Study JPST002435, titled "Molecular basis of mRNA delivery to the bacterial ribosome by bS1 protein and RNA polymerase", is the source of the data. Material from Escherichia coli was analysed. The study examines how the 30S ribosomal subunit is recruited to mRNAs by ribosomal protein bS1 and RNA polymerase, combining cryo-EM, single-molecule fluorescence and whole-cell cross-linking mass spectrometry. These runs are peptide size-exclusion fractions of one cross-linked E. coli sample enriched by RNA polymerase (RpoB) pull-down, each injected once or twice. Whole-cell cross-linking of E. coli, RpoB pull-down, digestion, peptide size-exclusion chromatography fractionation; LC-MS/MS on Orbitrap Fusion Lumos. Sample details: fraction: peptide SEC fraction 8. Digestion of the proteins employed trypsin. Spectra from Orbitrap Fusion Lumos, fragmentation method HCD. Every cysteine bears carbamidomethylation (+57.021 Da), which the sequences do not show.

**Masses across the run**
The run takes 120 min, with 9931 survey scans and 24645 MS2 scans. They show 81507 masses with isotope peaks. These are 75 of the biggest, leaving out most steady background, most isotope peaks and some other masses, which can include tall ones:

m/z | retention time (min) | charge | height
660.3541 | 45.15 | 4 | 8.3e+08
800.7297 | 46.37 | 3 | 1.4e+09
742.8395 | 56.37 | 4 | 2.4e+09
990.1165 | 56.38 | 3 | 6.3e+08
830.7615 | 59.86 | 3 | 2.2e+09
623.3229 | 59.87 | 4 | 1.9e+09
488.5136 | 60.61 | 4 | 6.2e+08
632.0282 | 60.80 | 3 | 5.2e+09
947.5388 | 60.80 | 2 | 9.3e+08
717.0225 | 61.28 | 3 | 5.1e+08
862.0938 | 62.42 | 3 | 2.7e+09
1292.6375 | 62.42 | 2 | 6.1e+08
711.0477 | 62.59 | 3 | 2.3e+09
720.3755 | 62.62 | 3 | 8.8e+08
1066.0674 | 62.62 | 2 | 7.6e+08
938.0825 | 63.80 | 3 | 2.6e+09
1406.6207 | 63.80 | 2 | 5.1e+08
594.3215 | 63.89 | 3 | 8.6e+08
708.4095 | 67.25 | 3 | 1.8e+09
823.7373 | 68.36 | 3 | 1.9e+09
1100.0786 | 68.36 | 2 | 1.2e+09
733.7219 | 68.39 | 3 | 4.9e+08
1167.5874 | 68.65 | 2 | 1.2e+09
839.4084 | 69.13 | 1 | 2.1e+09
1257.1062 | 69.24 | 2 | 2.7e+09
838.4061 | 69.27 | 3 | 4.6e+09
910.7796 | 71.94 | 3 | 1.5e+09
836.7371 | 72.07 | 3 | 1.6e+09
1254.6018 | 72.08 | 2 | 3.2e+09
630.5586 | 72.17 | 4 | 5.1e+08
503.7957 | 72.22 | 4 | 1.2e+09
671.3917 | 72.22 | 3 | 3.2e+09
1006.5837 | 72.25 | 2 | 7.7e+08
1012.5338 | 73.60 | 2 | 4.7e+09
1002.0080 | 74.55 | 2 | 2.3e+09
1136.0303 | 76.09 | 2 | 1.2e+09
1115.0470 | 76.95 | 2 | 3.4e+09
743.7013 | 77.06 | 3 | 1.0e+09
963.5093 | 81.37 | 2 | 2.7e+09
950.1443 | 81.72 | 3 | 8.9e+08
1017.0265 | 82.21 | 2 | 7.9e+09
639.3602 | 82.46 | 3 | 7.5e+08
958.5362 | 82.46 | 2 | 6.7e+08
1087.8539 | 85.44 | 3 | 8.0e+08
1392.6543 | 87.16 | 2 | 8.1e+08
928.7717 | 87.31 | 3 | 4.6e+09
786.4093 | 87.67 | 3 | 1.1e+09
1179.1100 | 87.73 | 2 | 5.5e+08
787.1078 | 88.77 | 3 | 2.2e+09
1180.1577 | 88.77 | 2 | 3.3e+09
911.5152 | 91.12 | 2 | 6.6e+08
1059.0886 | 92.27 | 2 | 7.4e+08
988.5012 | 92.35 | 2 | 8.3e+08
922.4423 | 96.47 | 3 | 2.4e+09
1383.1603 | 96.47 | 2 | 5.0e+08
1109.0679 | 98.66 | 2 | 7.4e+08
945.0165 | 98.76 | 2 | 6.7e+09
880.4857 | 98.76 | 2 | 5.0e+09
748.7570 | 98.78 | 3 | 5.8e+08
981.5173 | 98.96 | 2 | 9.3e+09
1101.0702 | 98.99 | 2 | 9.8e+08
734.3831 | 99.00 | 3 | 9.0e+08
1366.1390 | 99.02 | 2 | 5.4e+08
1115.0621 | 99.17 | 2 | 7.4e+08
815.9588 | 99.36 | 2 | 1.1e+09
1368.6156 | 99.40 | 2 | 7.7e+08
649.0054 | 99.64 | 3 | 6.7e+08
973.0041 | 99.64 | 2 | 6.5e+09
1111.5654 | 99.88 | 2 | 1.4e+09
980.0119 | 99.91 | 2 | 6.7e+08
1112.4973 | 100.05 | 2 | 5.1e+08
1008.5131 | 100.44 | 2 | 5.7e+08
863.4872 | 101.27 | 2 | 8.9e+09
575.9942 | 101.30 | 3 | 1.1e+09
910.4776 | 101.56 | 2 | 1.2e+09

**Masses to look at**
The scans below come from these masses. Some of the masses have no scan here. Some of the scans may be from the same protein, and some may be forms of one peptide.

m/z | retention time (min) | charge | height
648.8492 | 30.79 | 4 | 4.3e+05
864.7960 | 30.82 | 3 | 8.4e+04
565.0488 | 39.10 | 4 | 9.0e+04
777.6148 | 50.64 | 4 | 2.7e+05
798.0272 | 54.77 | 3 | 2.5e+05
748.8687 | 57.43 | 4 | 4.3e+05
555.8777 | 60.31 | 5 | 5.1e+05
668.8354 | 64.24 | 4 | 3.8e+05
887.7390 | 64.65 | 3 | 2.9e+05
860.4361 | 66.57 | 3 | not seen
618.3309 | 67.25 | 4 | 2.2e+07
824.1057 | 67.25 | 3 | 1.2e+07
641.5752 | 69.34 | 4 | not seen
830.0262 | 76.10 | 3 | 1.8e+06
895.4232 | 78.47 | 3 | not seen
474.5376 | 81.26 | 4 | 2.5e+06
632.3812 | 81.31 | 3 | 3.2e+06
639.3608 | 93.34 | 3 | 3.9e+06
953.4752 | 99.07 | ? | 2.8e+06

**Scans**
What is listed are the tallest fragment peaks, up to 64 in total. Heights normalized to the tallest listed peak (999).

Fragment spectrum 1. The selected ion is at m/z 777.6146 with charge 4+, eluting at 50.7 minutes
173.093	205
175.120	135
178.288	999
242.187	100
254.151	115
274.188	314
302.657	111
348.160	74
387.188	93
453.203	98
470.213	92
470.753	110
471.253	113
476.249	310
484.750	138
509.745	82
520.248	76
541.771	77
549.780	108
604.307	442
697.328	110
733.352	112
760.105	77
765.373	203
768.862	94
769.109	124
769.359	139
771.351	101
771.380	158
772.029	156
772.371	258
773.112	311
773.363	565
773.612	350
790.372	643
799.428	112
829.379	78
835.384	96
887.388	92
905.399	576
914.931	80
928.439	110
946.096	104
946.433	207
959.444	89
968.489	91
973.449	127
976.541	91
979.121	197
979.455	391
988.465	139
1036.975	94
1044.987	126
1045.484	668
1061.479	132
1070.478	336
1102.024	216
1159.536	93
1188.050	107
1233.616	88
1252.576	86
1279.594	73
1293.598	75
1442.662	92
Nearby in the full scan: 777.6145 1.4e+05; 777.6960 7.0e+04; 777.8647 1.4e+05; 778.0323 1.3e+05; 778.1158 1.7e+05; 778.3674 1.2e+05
Labelled peaks: 175.120 y1, 274.188 y2, 476.249 y4, 604.307 y5, 302.657 y5^2, 733.352 y6, 790.372 y7, 905.399 y8, 453.203 y8^2, 509.745 y9^2, 1279.594 y11, 1442.662 y12, 1070.478 y18^2, 946.096 y24^3, 979.121 y25^3, 173.093 b2, 387.188 b4, 772.371 b7, 968.489 b9, 484.750 b9^2, 541.771 b10^2, 914.931 b16^2, 988.465 b17^2, 1045.484 b18^2, 697.328 b18^3, 1102.024 b19^2, 1159.536 b20^2, 773.363 b20^3, 1188.050 b21^2, 1252.576 b22^2, 835.384 b22^3, 887.388 y8-H2O, 1061.479 y18-H2O^2, 254.151 b3-H2O, 979.455 b17-H2O^2, 1036.975 b18-NH3^2, 773.112 precursor-H2O^4, 946.433 y24^3 isotope
Best candidate: ATVDKPCPVNMTN(+0.98)HVYFNLDGEQSDVR (80%); else ATVDKPCPVN(+0.98)MTNHVYFNLDGEQSDVR (10%)

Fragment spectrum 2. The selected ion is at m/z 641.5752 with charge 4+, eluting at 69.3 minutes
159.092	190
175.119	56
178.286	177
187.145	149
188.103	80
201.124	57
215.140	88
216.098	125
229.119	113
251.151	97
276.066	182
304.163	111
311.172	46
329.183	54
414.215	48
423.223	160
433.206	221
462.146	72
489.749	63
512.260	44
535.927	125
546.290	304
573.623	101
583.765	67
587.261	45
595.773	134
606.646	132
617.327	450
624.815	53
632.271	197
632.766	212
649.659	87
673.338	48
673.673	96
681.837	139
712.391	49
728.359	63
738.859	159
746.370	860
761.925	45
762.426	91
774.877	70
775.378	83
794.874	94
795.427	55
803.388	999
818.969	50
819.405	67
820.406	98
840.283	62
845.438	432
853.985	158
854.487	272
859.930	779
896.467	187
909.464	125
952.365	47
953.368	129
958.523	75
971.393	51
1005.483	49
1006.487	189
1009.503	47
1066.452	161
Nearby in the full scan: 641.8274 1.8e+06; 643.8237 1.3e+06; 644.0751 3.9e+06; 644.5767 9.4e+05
Labelled peaks: 175.119 y1, 304.163 y2, 433.206 y3, 546.290 y4, 617.327 y5, 746.370 y6, 845.438 y7, 423.223 y7^2, 958.523 y8, 251.151 b2, 414.215 b3, 624.815 b10^2, 681.837 b11^2, 774.877 b12^2, 803.388 b13^2, 535.927 b13^3, 859.930 b14^2, 573.623 b14^3, 909.464 b15^2, 606.646 b15^3, 649.659 b16^3, 1009.503 b17^2, 673.338 b17^3, 728.359 y6-H2O, 794.874 b13-NH3^2, 201.124 int(VE-CO), 229.119 int(VE), 159.092 imm W, 673.673 b17^3 isotope, 775.378 b12^2 isotope
Best candidate: IHYMPHIQVENWGLVEALEER (99%)

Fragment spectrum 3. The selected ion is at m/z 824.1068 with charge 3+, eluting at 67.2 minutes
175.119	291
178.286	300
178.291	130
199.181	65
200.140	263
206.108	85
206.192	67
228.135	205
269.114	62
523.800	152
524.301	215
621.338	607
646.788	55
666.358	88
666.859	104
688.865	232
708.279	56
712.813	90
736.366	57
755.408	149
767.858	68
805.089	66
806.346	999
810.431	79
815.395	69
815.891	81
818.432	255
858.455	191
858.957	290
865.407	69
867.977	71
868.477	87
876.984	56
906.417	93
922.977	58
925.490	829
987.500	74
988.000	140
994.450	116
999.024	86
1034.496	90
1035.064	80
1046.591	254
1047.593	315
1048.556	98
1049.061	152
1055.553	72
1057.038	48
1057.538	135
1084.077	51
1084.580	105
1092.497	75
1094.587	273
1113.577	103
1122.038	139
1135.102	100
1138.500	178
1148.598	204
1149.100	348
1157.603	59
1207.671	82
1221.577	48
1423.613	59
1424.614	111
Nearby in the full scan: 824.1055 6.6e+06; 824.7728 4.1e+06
Labelled peaks: 175.119 y1, 621.338 y5, 736.366 y6, 865.407 y7, 994.450 y8, 688.865 y11^2, 858.455 y14^2, 922.977 y15^2, 987.500 y16^2, 228.135 b2, 755.408 b6, 1094.587 b9, 1207.671 b10, 867.977 b14^2, 925.490 b15^2, 999.024 b16^2, 1048.556 b17^2, 1084.077 b18^2, 1148.598 b19^2, 1057.038 y17-NH3^2, 1113.577 y18-NH3^2, 200.140 a2, 818.432 precursor-NH3^3, 858.957 y14^2 isotope, 868.477 b14^2 isotope, 988.000 y16^2 isotope, 1049.061 b17^2 isotope, 1084.580 b18^2 isotope, 1149.100 b19^2 isotope
Best candidate: NLLREEPLEILREEDFVAER (99%)

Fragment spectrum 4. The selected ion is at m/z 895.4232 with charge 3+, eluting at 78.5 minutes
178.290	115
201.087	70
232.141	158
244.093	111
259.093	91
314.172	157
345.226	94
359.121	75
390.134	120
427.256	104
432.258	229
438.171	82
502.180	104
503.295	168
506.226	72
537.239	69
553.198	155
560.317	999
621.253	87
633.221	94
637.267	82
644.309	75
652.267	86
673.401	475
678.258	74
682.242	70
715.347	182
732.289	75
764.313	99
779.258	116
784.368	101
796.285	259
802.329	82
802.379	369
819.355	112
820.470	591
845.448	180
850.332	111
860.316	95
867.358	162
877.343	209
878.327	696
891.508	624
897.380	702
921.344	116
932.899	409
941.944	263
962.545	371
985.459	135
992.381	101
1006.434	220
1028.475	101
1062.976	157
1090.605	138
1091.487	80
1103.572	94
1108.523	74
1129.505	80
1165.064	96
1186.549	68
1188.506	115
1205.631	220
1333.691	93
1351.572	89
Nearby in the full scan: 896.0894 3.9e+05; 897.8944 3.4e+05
Labelled peaks: 232.141 y2, 345.226 y3, 432.258 y4, 503.295 y5, 560.317 y6, 673.401 y7, 820.470 y8, 891.508 y9, 962.545 y10, 1090.605 y11, 1205.631 y12, 1333.691 y13, 941.944 y17^2, 985.459 y18^2, 1129.505 y21^2, 201.087 b2, 314.172 b3, 427.256 b4, 644.309 b6, 715.347 b7, 802.379 b8, 1028.475 b10, 1188.506 b11, 1351.572 b12, 784.368 b8-H2O, 244.093 int(QD), 678.258 int(PECYQ)
Best candidate: EALLGCASPECYQDQAAFLGASIGR (95%)

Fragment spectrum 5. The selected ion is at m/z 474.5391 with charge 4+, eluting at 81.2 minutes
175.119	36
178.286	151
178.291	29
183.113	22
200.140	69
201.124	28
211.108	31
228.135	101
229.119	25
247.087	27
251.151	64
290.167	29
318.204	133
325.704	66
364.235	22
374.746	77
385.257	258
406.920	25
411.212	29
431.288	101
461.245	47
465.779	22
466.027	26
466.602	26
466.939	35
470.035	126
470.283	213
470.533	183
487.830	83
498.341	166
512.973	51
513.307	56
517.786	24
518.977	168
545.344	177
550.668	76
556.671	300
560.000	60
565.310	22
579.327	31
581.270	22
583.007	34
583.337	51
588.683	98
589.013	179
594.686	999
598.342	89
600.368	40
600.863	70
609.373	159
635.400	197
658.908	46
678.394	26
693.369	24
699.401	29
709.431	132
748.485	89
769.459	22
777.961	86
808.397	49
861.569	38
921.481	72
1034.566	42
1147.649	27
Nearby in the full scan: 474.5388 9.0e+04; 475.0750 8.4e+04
Labelled peaks: 175.119 y1, 385.257 y3, 498.341 y4, 635.400 y5, 318.204 y5^2, 748.485 y6, 374.746 y6^2, 861.569 y7, 431.288 y7^2, 487.830 y8^2, 545.344 y9^2, 609.373 y10^2, 658.908 y11^2, 709.431 y12^2, 777.961 y13^2, 518.977 y13^3, 556.671 y14^3, 594.686 y15^3, 228.135 b2, 579.327 b5, 290.167 b5^2, 678.394 b6, 921.481 b8, 461.245 b8^2, 1034.566 b9, 517.786 b9^2, 1147.649 b10, 699.401 b12^2, 466.602 b12^3, 600.368 y10-H2O^2, 600.863 y10-NH3^2, 211.108 b2-NH3, 200.140 a2, 470.035 precursor-H2O^4, 470.283 precursor-NH3^4, 183.113 int(TV-H2O), 201.124 int(TV), 229.119 int(DL), 251.151 int(LH), 364.235 int(LLH), 466.939 b12^3 isotope, 470.533 precursor-NH3^4 isotope
Best candidate: INLHTVQDLLLHLPLR (99%)

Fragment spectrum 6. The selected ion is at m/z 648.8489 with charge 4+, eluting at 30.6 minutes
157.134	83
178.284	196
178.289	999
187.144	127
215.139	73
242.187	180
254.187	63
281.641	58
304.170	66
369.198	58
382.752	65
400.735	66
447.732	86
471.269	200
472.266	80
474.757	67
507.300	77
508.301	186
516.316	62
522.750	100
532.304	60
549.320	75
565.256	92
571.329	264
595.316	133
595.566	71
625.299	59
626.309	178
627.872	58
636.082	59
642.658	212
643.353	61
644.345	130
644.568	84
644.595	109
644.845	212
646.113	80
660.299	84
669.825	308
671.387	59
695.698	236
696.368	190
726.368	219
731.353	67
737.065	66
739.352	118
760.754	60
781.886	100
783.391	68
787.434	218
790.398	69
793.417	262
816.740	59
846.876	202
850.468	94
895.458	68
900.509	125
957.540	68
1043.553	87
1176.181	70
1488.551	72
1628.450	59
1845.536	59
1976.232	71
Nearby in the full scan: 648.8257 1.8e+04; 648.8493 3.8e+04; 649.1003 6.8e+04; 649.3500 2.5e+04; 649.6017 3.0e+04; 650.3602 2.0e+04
Labelled peaks: 471.269 y4, 793.417 y7, 447.732 y8^2, 626.309 y11^2, 669.825 y12^2, 726.368 y13^2, 790.398 y14^2, 695.698 y19^3, 595.316 y21^4, 215.139 b2, 508.301 b4, 900.509 b8, 507.300 b9^2, 571.329 b10^2, 627.872 b11^2, 671.387 b12^2, 781.886 y14-NH3^2, 187.144 a2, 644.345 precursor-H2O^4, 644.595 precursor-NH3^4, 595.566 y21^4 isotope, 644.845 precursor-NH3^4 isotope
Best candidate: TLHRPPPTLQLSDLETGQHPAQR (90%)

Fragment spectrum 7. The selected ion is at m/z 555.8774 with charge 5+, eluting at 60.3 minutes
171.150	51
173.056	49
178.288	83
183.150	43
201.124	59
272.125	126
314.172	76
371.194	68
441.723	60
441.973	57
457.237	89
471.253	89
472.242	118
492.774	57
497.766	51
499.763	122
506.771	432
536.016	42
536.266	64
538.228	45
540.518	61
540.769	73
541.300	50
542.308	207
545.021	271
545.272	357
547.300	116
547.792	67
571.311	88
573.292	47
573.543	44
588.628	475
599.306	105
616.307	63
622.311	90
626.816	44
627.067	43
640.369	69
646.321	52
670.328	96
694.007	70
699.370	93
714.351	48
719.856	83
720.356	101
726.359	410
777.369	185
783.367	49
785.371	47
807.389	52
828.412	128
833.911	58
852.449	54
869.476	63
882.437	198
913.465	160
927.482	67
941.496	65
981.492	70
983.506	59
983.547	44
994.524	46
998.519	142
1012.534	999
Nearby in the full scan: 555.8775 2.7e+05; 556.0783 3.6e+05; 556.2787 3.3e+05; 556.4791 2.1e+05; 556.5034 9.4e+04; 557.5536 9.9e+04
Labelled peaks: 670.328 y6, 807.389 y7, 646.321 y11^2, 719.856 y12^2, 777.369 y13^2, 833.911 y14^2, 882.437 y15^2, 588.628 y15^3, 622.311 y16^3, 694.007 y19^3, 726.359 y20^3, 173.056 b2, 272.125 b3, 371.194 b4, 599.306 b6, 571.311 a6, 314.172 int(DVV), 720.356 y12^2 isotope
Best candidate: GDVVDLPAGSTPLDFAYHIHSDVGHR (99%)

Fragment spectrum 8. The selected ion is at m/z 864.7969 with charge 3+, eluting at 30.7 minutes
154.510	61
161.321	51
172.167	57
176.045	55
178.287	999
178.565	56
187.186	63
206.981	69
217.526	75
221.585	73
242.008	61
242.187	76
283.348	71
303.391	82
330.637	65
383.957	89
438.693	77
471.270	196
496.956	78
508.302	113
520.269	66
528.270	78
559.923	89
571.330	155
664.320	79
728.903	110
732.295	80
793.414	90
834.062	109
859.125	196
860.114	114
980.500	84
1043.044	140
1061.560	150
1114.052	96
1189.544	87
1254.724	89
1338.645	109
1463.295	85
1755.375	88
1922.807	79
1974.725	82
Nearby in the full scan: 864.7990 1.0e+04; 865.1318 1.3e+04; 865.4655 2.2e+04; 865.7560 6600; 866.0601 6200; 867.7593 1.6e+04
Same neutral mass as scan 6, in a different charge state and at about the same time. Shared peaks include that scan's b4, b10^2, y4 and y7.
Labelled peaks: 471.270 y4, 793.414 y7, 1338.645 y12, 1043.044 y19^2, 508.302 b4, 571.330 b10^2, 728.903 b13^2, 1061.560 b19^2, 859.125 precursor-NH3^3
Best candidate: TLHRPPPTLQLSDLETGQHPAQR (90%)

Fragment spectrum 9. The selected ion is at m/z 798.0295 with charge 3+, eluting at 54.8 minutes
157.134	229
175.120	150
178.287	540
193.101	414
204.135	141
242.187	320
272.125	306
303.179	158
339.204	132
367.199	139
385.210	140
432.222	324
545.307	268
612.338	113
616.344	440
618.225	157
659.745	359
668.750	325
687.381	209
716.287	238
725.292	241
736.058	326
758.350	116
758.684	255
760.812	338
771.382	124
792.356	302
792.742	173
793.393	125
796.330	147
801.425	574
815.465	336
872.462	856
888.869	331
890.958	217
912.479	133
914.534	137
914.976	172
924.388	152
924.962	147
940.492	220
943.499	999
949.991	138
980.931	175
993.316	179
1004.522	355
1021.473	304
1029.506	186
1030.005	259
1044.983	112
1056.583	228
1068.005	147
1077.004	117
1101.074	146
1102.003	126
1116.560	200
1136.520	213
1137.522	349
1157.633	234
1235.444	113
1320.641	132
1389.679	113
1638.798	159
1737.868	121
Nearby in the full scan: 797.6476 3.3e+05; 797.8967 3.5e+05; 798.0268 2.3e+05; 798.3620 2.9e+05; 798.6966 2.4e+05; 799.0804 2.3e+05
Labelled peaks: 175.120 y1, 303.179 y2, 432.222 y3, 545.307 y4, 616.344 y5, 687.381 y6, 801.425 y7, 872.462 y8, 943.499 y9, 1056.583 y10, 1157.633 y11, 993.316 b8, 1235.444 b10, 618.225 b10^2, 668.750 b11^2, 725.292 b12^2, 760.812 b13^2, 796.330 b14^2, 888.869 b16^2, 924.388 b17^2, 980.931 b18^2, 659.745 b11-H2O^2, 716.287 b12-H2O^2, 792.356 precursor-NH3^3, 385.210 int(AAIE)
Best candidate: CHCGNFGCLETIAANAAIEQR (99%)

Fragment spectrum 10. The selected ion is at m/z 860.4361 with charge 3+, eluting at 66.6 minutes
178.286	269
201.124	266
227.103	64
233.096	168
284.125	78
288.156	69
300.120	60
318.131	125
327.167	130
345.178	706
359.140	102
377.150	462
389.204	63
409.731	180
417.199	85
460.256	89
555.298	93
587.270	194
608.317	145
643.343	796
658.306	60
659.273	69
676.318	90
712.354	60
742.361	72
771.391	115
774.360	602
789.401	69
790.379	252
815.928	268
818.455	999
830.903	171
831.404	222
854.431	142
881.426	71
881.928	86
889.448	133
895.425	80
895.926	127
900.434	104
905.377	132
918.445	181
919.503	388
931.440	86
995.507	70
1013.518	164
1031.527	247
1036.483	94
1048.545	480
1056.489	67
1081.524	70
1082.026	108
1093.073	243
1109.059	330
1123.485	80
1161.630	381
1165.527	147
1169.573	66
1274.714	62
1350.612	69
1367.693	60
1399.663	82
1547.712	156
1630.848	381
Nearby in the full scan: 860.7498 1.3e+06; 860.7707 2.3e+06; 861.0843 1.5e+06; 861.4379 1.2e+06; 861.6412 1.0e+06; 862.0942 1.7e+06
Labelled peaks: 818.455 y7, 409.731 y7^2, 919.503 y8, 460.256 y8^2, 1048.545 y9, 1161.630 y10, 1274.714 y11, 995.507 b17^2, 1031.527 y9-NH3, 854.431 precursor-H2O^3
Best candidate: M(+15.99)Q(+0.98)RVTITLDDDLLETLDSLSQR (55%); else M(+15.99)QR(+0.98)VTITLDDDLLETLDSLSQR (20%)

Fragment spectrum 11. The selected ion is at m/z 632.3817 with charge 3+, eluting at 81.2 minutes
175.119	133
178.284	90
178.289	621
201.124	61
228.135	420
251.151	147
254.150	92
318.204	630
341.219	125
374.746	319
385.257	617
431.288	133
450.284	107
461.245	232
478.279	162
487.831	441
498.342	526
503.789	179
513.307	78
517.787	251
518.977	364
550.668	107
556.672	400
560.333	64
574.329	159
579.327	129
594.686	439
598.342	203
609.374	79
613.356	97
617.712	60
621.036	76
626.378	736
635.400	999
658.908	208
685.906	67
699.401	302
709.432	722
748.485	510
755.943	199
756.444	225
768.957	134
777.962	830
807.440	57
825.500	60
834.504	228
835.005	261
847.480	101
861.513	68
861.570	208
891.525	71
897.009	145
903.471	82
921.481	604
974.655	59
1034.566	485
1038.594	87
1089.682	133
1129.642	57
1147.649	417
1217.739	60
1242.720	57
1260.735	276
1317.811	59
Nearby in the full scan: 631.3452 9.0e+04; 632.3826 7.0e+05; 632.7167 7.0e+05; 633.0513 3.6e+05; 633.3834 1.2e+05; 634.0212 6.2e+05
Same neutral mass as scan 5, at another charge and at about the same time. Recurring here: that scan's y8^2, y10^2, y11^2, y12^2, y13^2, y13^3, y14^3 and y15^3.
Labelled peaks: 175.119 y1, 385.257 y3, 498.342 y4, 635.400 y5, 318.204 y5^2, 748.485 y6, 374.746 y6^2, 861.570 y7, 431.288 y7^2, 974.655 y8, 487.831 y8^2, 1089.682 y9, 1217.739 y10, 609.374 y10^2, 658.908 y11^2, 709.432 y12^2, 777.962 y13^2, 518.977 y13^3, 834.504 y14^2, 556.672 y14^3, 891.525 y15^2, 594.686 y15^3, 228.135 b2, 341.219 b3, 478.279 b4, 579.327 b5, 921.481 b8, 461.245 b8^2, 1034.566 b9, 517.787 b9^2, 1147.649 b10, 574.329 b10^2, 1260.735 b11, 699.401 b12^2, 755.943 b13^2, 768.957 y13-H2O^2, 825.500 y14-H2O^2, 903.471 b8-H2O, 1129.642 b10-H2O, 1242.720 b11-H2O, 450.284 a4, 626.378 precursor-H2O^3, 201.124 int(TV), 251.151 int(LH), 756.444 b13^2 isotope, 835.005 y14^2 isotope
Best candidate: INLHTVQDLLLHLPLR (99%)

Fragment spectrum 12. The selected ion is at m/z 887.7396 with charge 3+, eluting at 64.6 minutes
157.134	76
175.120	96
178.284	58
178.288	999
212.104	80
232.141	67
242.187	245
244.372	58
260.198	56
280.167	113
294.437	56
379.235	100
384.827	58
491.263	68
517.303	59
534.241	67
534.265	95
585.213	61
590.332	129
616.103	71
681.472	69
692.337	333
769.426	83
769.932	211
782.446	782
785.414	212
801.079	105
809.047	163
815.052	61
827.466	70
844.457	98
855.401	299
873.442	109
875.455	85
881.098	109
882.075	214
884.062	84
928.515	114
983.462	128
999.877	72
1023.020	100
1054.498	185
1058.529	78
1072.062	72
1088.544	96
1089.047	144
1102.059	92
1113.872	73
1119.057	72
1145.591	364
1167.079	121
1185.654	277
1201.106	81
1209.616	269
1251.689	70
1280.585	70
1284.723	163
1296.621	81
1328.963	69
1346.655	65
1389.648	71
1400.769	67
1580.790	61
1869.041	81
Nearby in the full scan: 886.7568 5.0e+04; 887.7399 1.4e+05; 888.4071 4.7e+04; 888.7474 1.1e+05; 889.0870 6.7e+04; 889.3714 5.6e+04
Labelled peaks: 175.120 y1, 232.141 y2, 534.265 y5, 692.337 y7, 855.401 y8, 983.462 y9, 1054.498 y10, 1296.621 y12, 815.052 y22^3
Best candidate: SMPCYIAEGQDIELAQYGTSNTGR (90%)

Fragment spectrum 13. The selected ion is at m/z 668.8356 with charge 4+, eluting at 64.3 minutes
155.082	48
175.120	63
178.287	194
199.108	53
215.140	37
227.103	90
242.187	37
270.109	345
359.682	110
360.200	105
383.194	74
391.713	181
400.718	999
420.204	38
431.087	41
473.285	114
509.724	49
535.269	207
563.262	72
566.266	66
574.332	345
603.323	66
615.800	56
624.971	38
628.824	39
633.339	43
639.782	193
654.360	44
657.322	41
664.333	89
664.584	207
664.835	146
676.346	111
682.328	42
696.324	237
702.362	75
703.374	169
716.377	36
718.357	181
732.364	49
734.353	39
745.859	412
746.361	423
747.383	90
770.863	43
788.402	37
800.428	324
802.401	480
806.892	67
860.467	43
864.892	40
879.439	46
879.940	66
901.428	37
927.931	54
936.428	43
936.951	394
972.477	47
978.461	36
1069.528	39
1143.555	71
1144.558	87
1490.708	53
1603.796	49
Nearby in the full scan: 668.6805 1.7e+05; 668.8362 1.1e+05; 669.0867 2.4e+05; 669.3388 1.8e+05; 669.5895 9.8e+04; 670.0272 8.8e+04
Labelled peaks: 175.120 y1, 360.200 y3, 473.285 y4, 574.332 y5, 703.374 y6, 800.428 y7, 400.718 y7^2, 972.477 y9, 1069.528 y10, 535.269 y10^2, 639.782 b10^2, 696.324 b11^2, 1490.708 b12, 745.859 b12^2, 1603.796 b13, 802.401 b13^2, 879.439 b15^2, 936.951 b16^2, 624.971 b16^3, 657.322 b17^3, 391.713 y7-H2O^2, 664.333 precursor-H2O^4, 664.584 precursor-NH3^4, 155.082 int(PG), 199.108 int(PE-CO), 215.140 int(TL), 227.103 int(PE), 270.109 int(PGD), 383.194 int(LPGD), 664.835 precursor-NH3^4 isotope, 746.361 b12^2 isotope, 879.940 b15^2 isotope
Best candidate: YPHEGWEHIEIVLPGDPETLNAR (99%)

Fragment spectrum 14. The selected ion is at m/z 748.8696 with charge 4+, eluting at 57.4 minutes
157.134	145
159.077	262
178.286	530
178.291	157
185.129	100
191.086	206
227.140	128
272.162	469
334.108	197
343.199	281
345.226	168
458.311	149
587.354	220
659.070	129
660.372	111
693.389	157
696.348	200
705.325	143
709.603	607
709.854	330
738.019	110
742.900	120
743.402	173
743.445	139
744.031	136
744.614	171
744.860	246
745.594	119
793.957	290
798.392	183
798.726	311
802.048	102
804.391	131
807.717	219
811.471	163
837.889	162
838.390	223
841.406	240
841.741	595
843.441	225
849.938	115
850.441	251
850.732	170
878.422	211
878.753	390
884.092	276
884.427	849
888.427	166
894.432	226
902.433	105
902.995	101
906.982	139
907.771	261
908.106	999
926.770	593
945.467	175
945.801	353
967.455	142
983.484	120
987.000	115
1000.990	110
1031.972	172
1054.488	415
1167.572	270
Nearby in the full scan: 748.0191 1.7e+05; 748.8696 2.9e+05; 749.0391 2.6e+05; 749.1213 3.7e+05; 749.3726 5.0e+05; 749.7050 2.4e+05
Labelled peaks: 705.325 y5, 804.391 y6, 967.455 y7, 1054.488 y8, 1167.572 y9, 798.392 y21^3, 841.406 y22^3, 884.092 y23^3, 907.771 y24^3, 945.467 y25^3, 159.077 b2, 272.162 b3, 343.199 b4, 744.614 precursor-NH3^4, 744.860 precursor-NH3^4 isotope, 798.726 y21^3 isotope, 841.741 y22^3 isotope, 884.427 y23^3 isotope, 945.801 y25^3 isotope
Best candidate: SALAQEATQQHGTQGFAVLSYVYEHEK (90%)

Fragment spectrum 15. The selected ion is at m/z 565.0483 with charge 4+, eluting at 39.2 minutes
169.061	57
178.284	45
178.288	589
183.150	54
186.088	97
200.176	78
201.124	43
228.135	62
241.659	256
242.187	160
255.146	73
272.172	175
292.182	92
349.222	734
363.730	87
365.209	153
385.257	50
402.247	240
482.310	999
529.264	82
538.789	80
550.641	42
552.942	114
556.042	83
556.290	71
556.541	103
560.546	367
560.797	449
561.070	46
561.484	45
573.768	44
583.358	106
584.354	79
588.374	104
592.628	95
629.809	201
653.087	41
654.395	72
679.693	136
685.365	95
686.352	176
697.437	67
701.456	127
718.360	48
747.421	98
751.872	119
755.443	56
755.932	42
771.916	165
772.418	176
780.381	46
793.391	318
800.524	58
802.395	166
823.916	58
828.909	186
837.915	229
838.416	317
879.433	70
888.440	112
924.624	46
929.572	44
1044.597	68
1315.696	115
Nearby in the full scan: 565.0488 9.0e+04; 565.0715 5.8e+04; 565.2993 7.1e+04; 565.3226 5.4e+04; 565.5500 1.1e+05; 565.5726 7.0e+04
Labelled peaks: 272.172 y2, 385.257 y3, 482.310 y4, 241.659 y4^2, 583.358 y5, 292.182 y5^2, 654.395 y6, 755.443 y7, 186.088 b2, 629.809 b11^2, 686.352 b12^2, 751.872 b13^2, 802.395 b14^2, 837.915 b15^2, 888.440 b16^2, 592.628 b16^3, 255.146 y2-NH3, 169.061 b2-NH3, 793.391 b14-H2O^2, 828.909 b15-H2O^2, 879.433 b16-H2O^2, 560.546 precursor-H2O^4, 560.797 precursor-NH3^4, 838.416 b15^2 isotope
Best candidate: GQQQGFHPHQLIMTATPIPR (90%)

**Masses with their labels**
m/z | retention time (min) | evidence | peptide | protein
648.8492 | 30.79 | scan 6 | TLHRPPPTLQLSDLETGQHPAQR | recG
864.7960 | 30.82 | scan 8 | TLHRPPPTLQLSDLETGQHPAQR | recG
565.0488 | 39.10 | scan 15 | GQQQGFHPHQLIMTATPIPR | recG
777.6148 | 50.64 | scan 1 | ATVDKPCPVNMTN(+0.98)HVYFNLDGEQSDVR (site uncertain) | galM
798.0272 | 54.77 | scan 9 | CHCGNFGCLETIAANAAIEQR | nagC
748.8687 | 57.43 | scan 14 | SALAQEATQQHGTQGFAVLSYVYEHEK | nikR
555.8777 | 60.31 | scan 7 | GDVVDLPAGSTPLDFAYHIHSDVGHR | relA
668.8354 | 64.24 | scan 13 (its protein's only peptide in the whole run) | YPHEGWEHIEIVLPGDPETLNAR | yecM (rests on one peptide)
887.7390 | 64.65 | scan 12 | SMPCYIAEGQDIELAQYGTSNTGR | gshA
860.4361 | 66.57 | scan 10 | M(+15.99)Q(+0.98)RVTITLDDDLLETLDSLSQR (uncertain) | nikR, if the peptide is right
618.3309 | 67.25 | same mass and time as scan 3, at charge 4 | NLLREEPLEILREEDFVAER | gshA
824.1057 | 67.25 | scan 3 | NLLREEPLEILREEDFVAER | gshA
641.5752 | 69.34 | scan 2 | IHYMPHIQVENWGLVEALEER | nagC
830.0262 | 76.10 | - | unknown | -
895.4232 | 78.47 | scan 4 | EALLGCASPECYQDQAAFLGASIGR | galM
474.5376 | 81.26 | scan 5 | INLHTVQDLLLHLPLR | recG
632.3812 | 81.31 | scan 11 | INLHTVQDLLLHLPLR | recG
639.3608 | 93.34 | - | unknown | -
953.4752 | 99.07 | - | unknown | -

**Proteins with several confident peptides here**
- Scans 1 and 4: 2 peptides of Aldose 1-epimerase (galM, P0A9C3). These scans cover residues 51-75 and 162-188 of its 346 residues.
- Scans 2 and 9: 2 peptides of N-acetylglucosamine repressor (nagC, P0AF22). These scans cover residues 165-185 and 257-277 of its 406 residues.
- Scans 3 and 12: 2 peptides of Glutamate--cysteine ligase (gshA, Q8X900). These scans cover residues 103-126 and 473-492 of its 518 residues.
- Scans 5, 6, 8, 11 and 15: 3 peptides of ATP-dependent DNA helicase RecG (recG, Q8XD86). These scans cover residues 28-43, 200-222 and 414-433 of its 693 residues.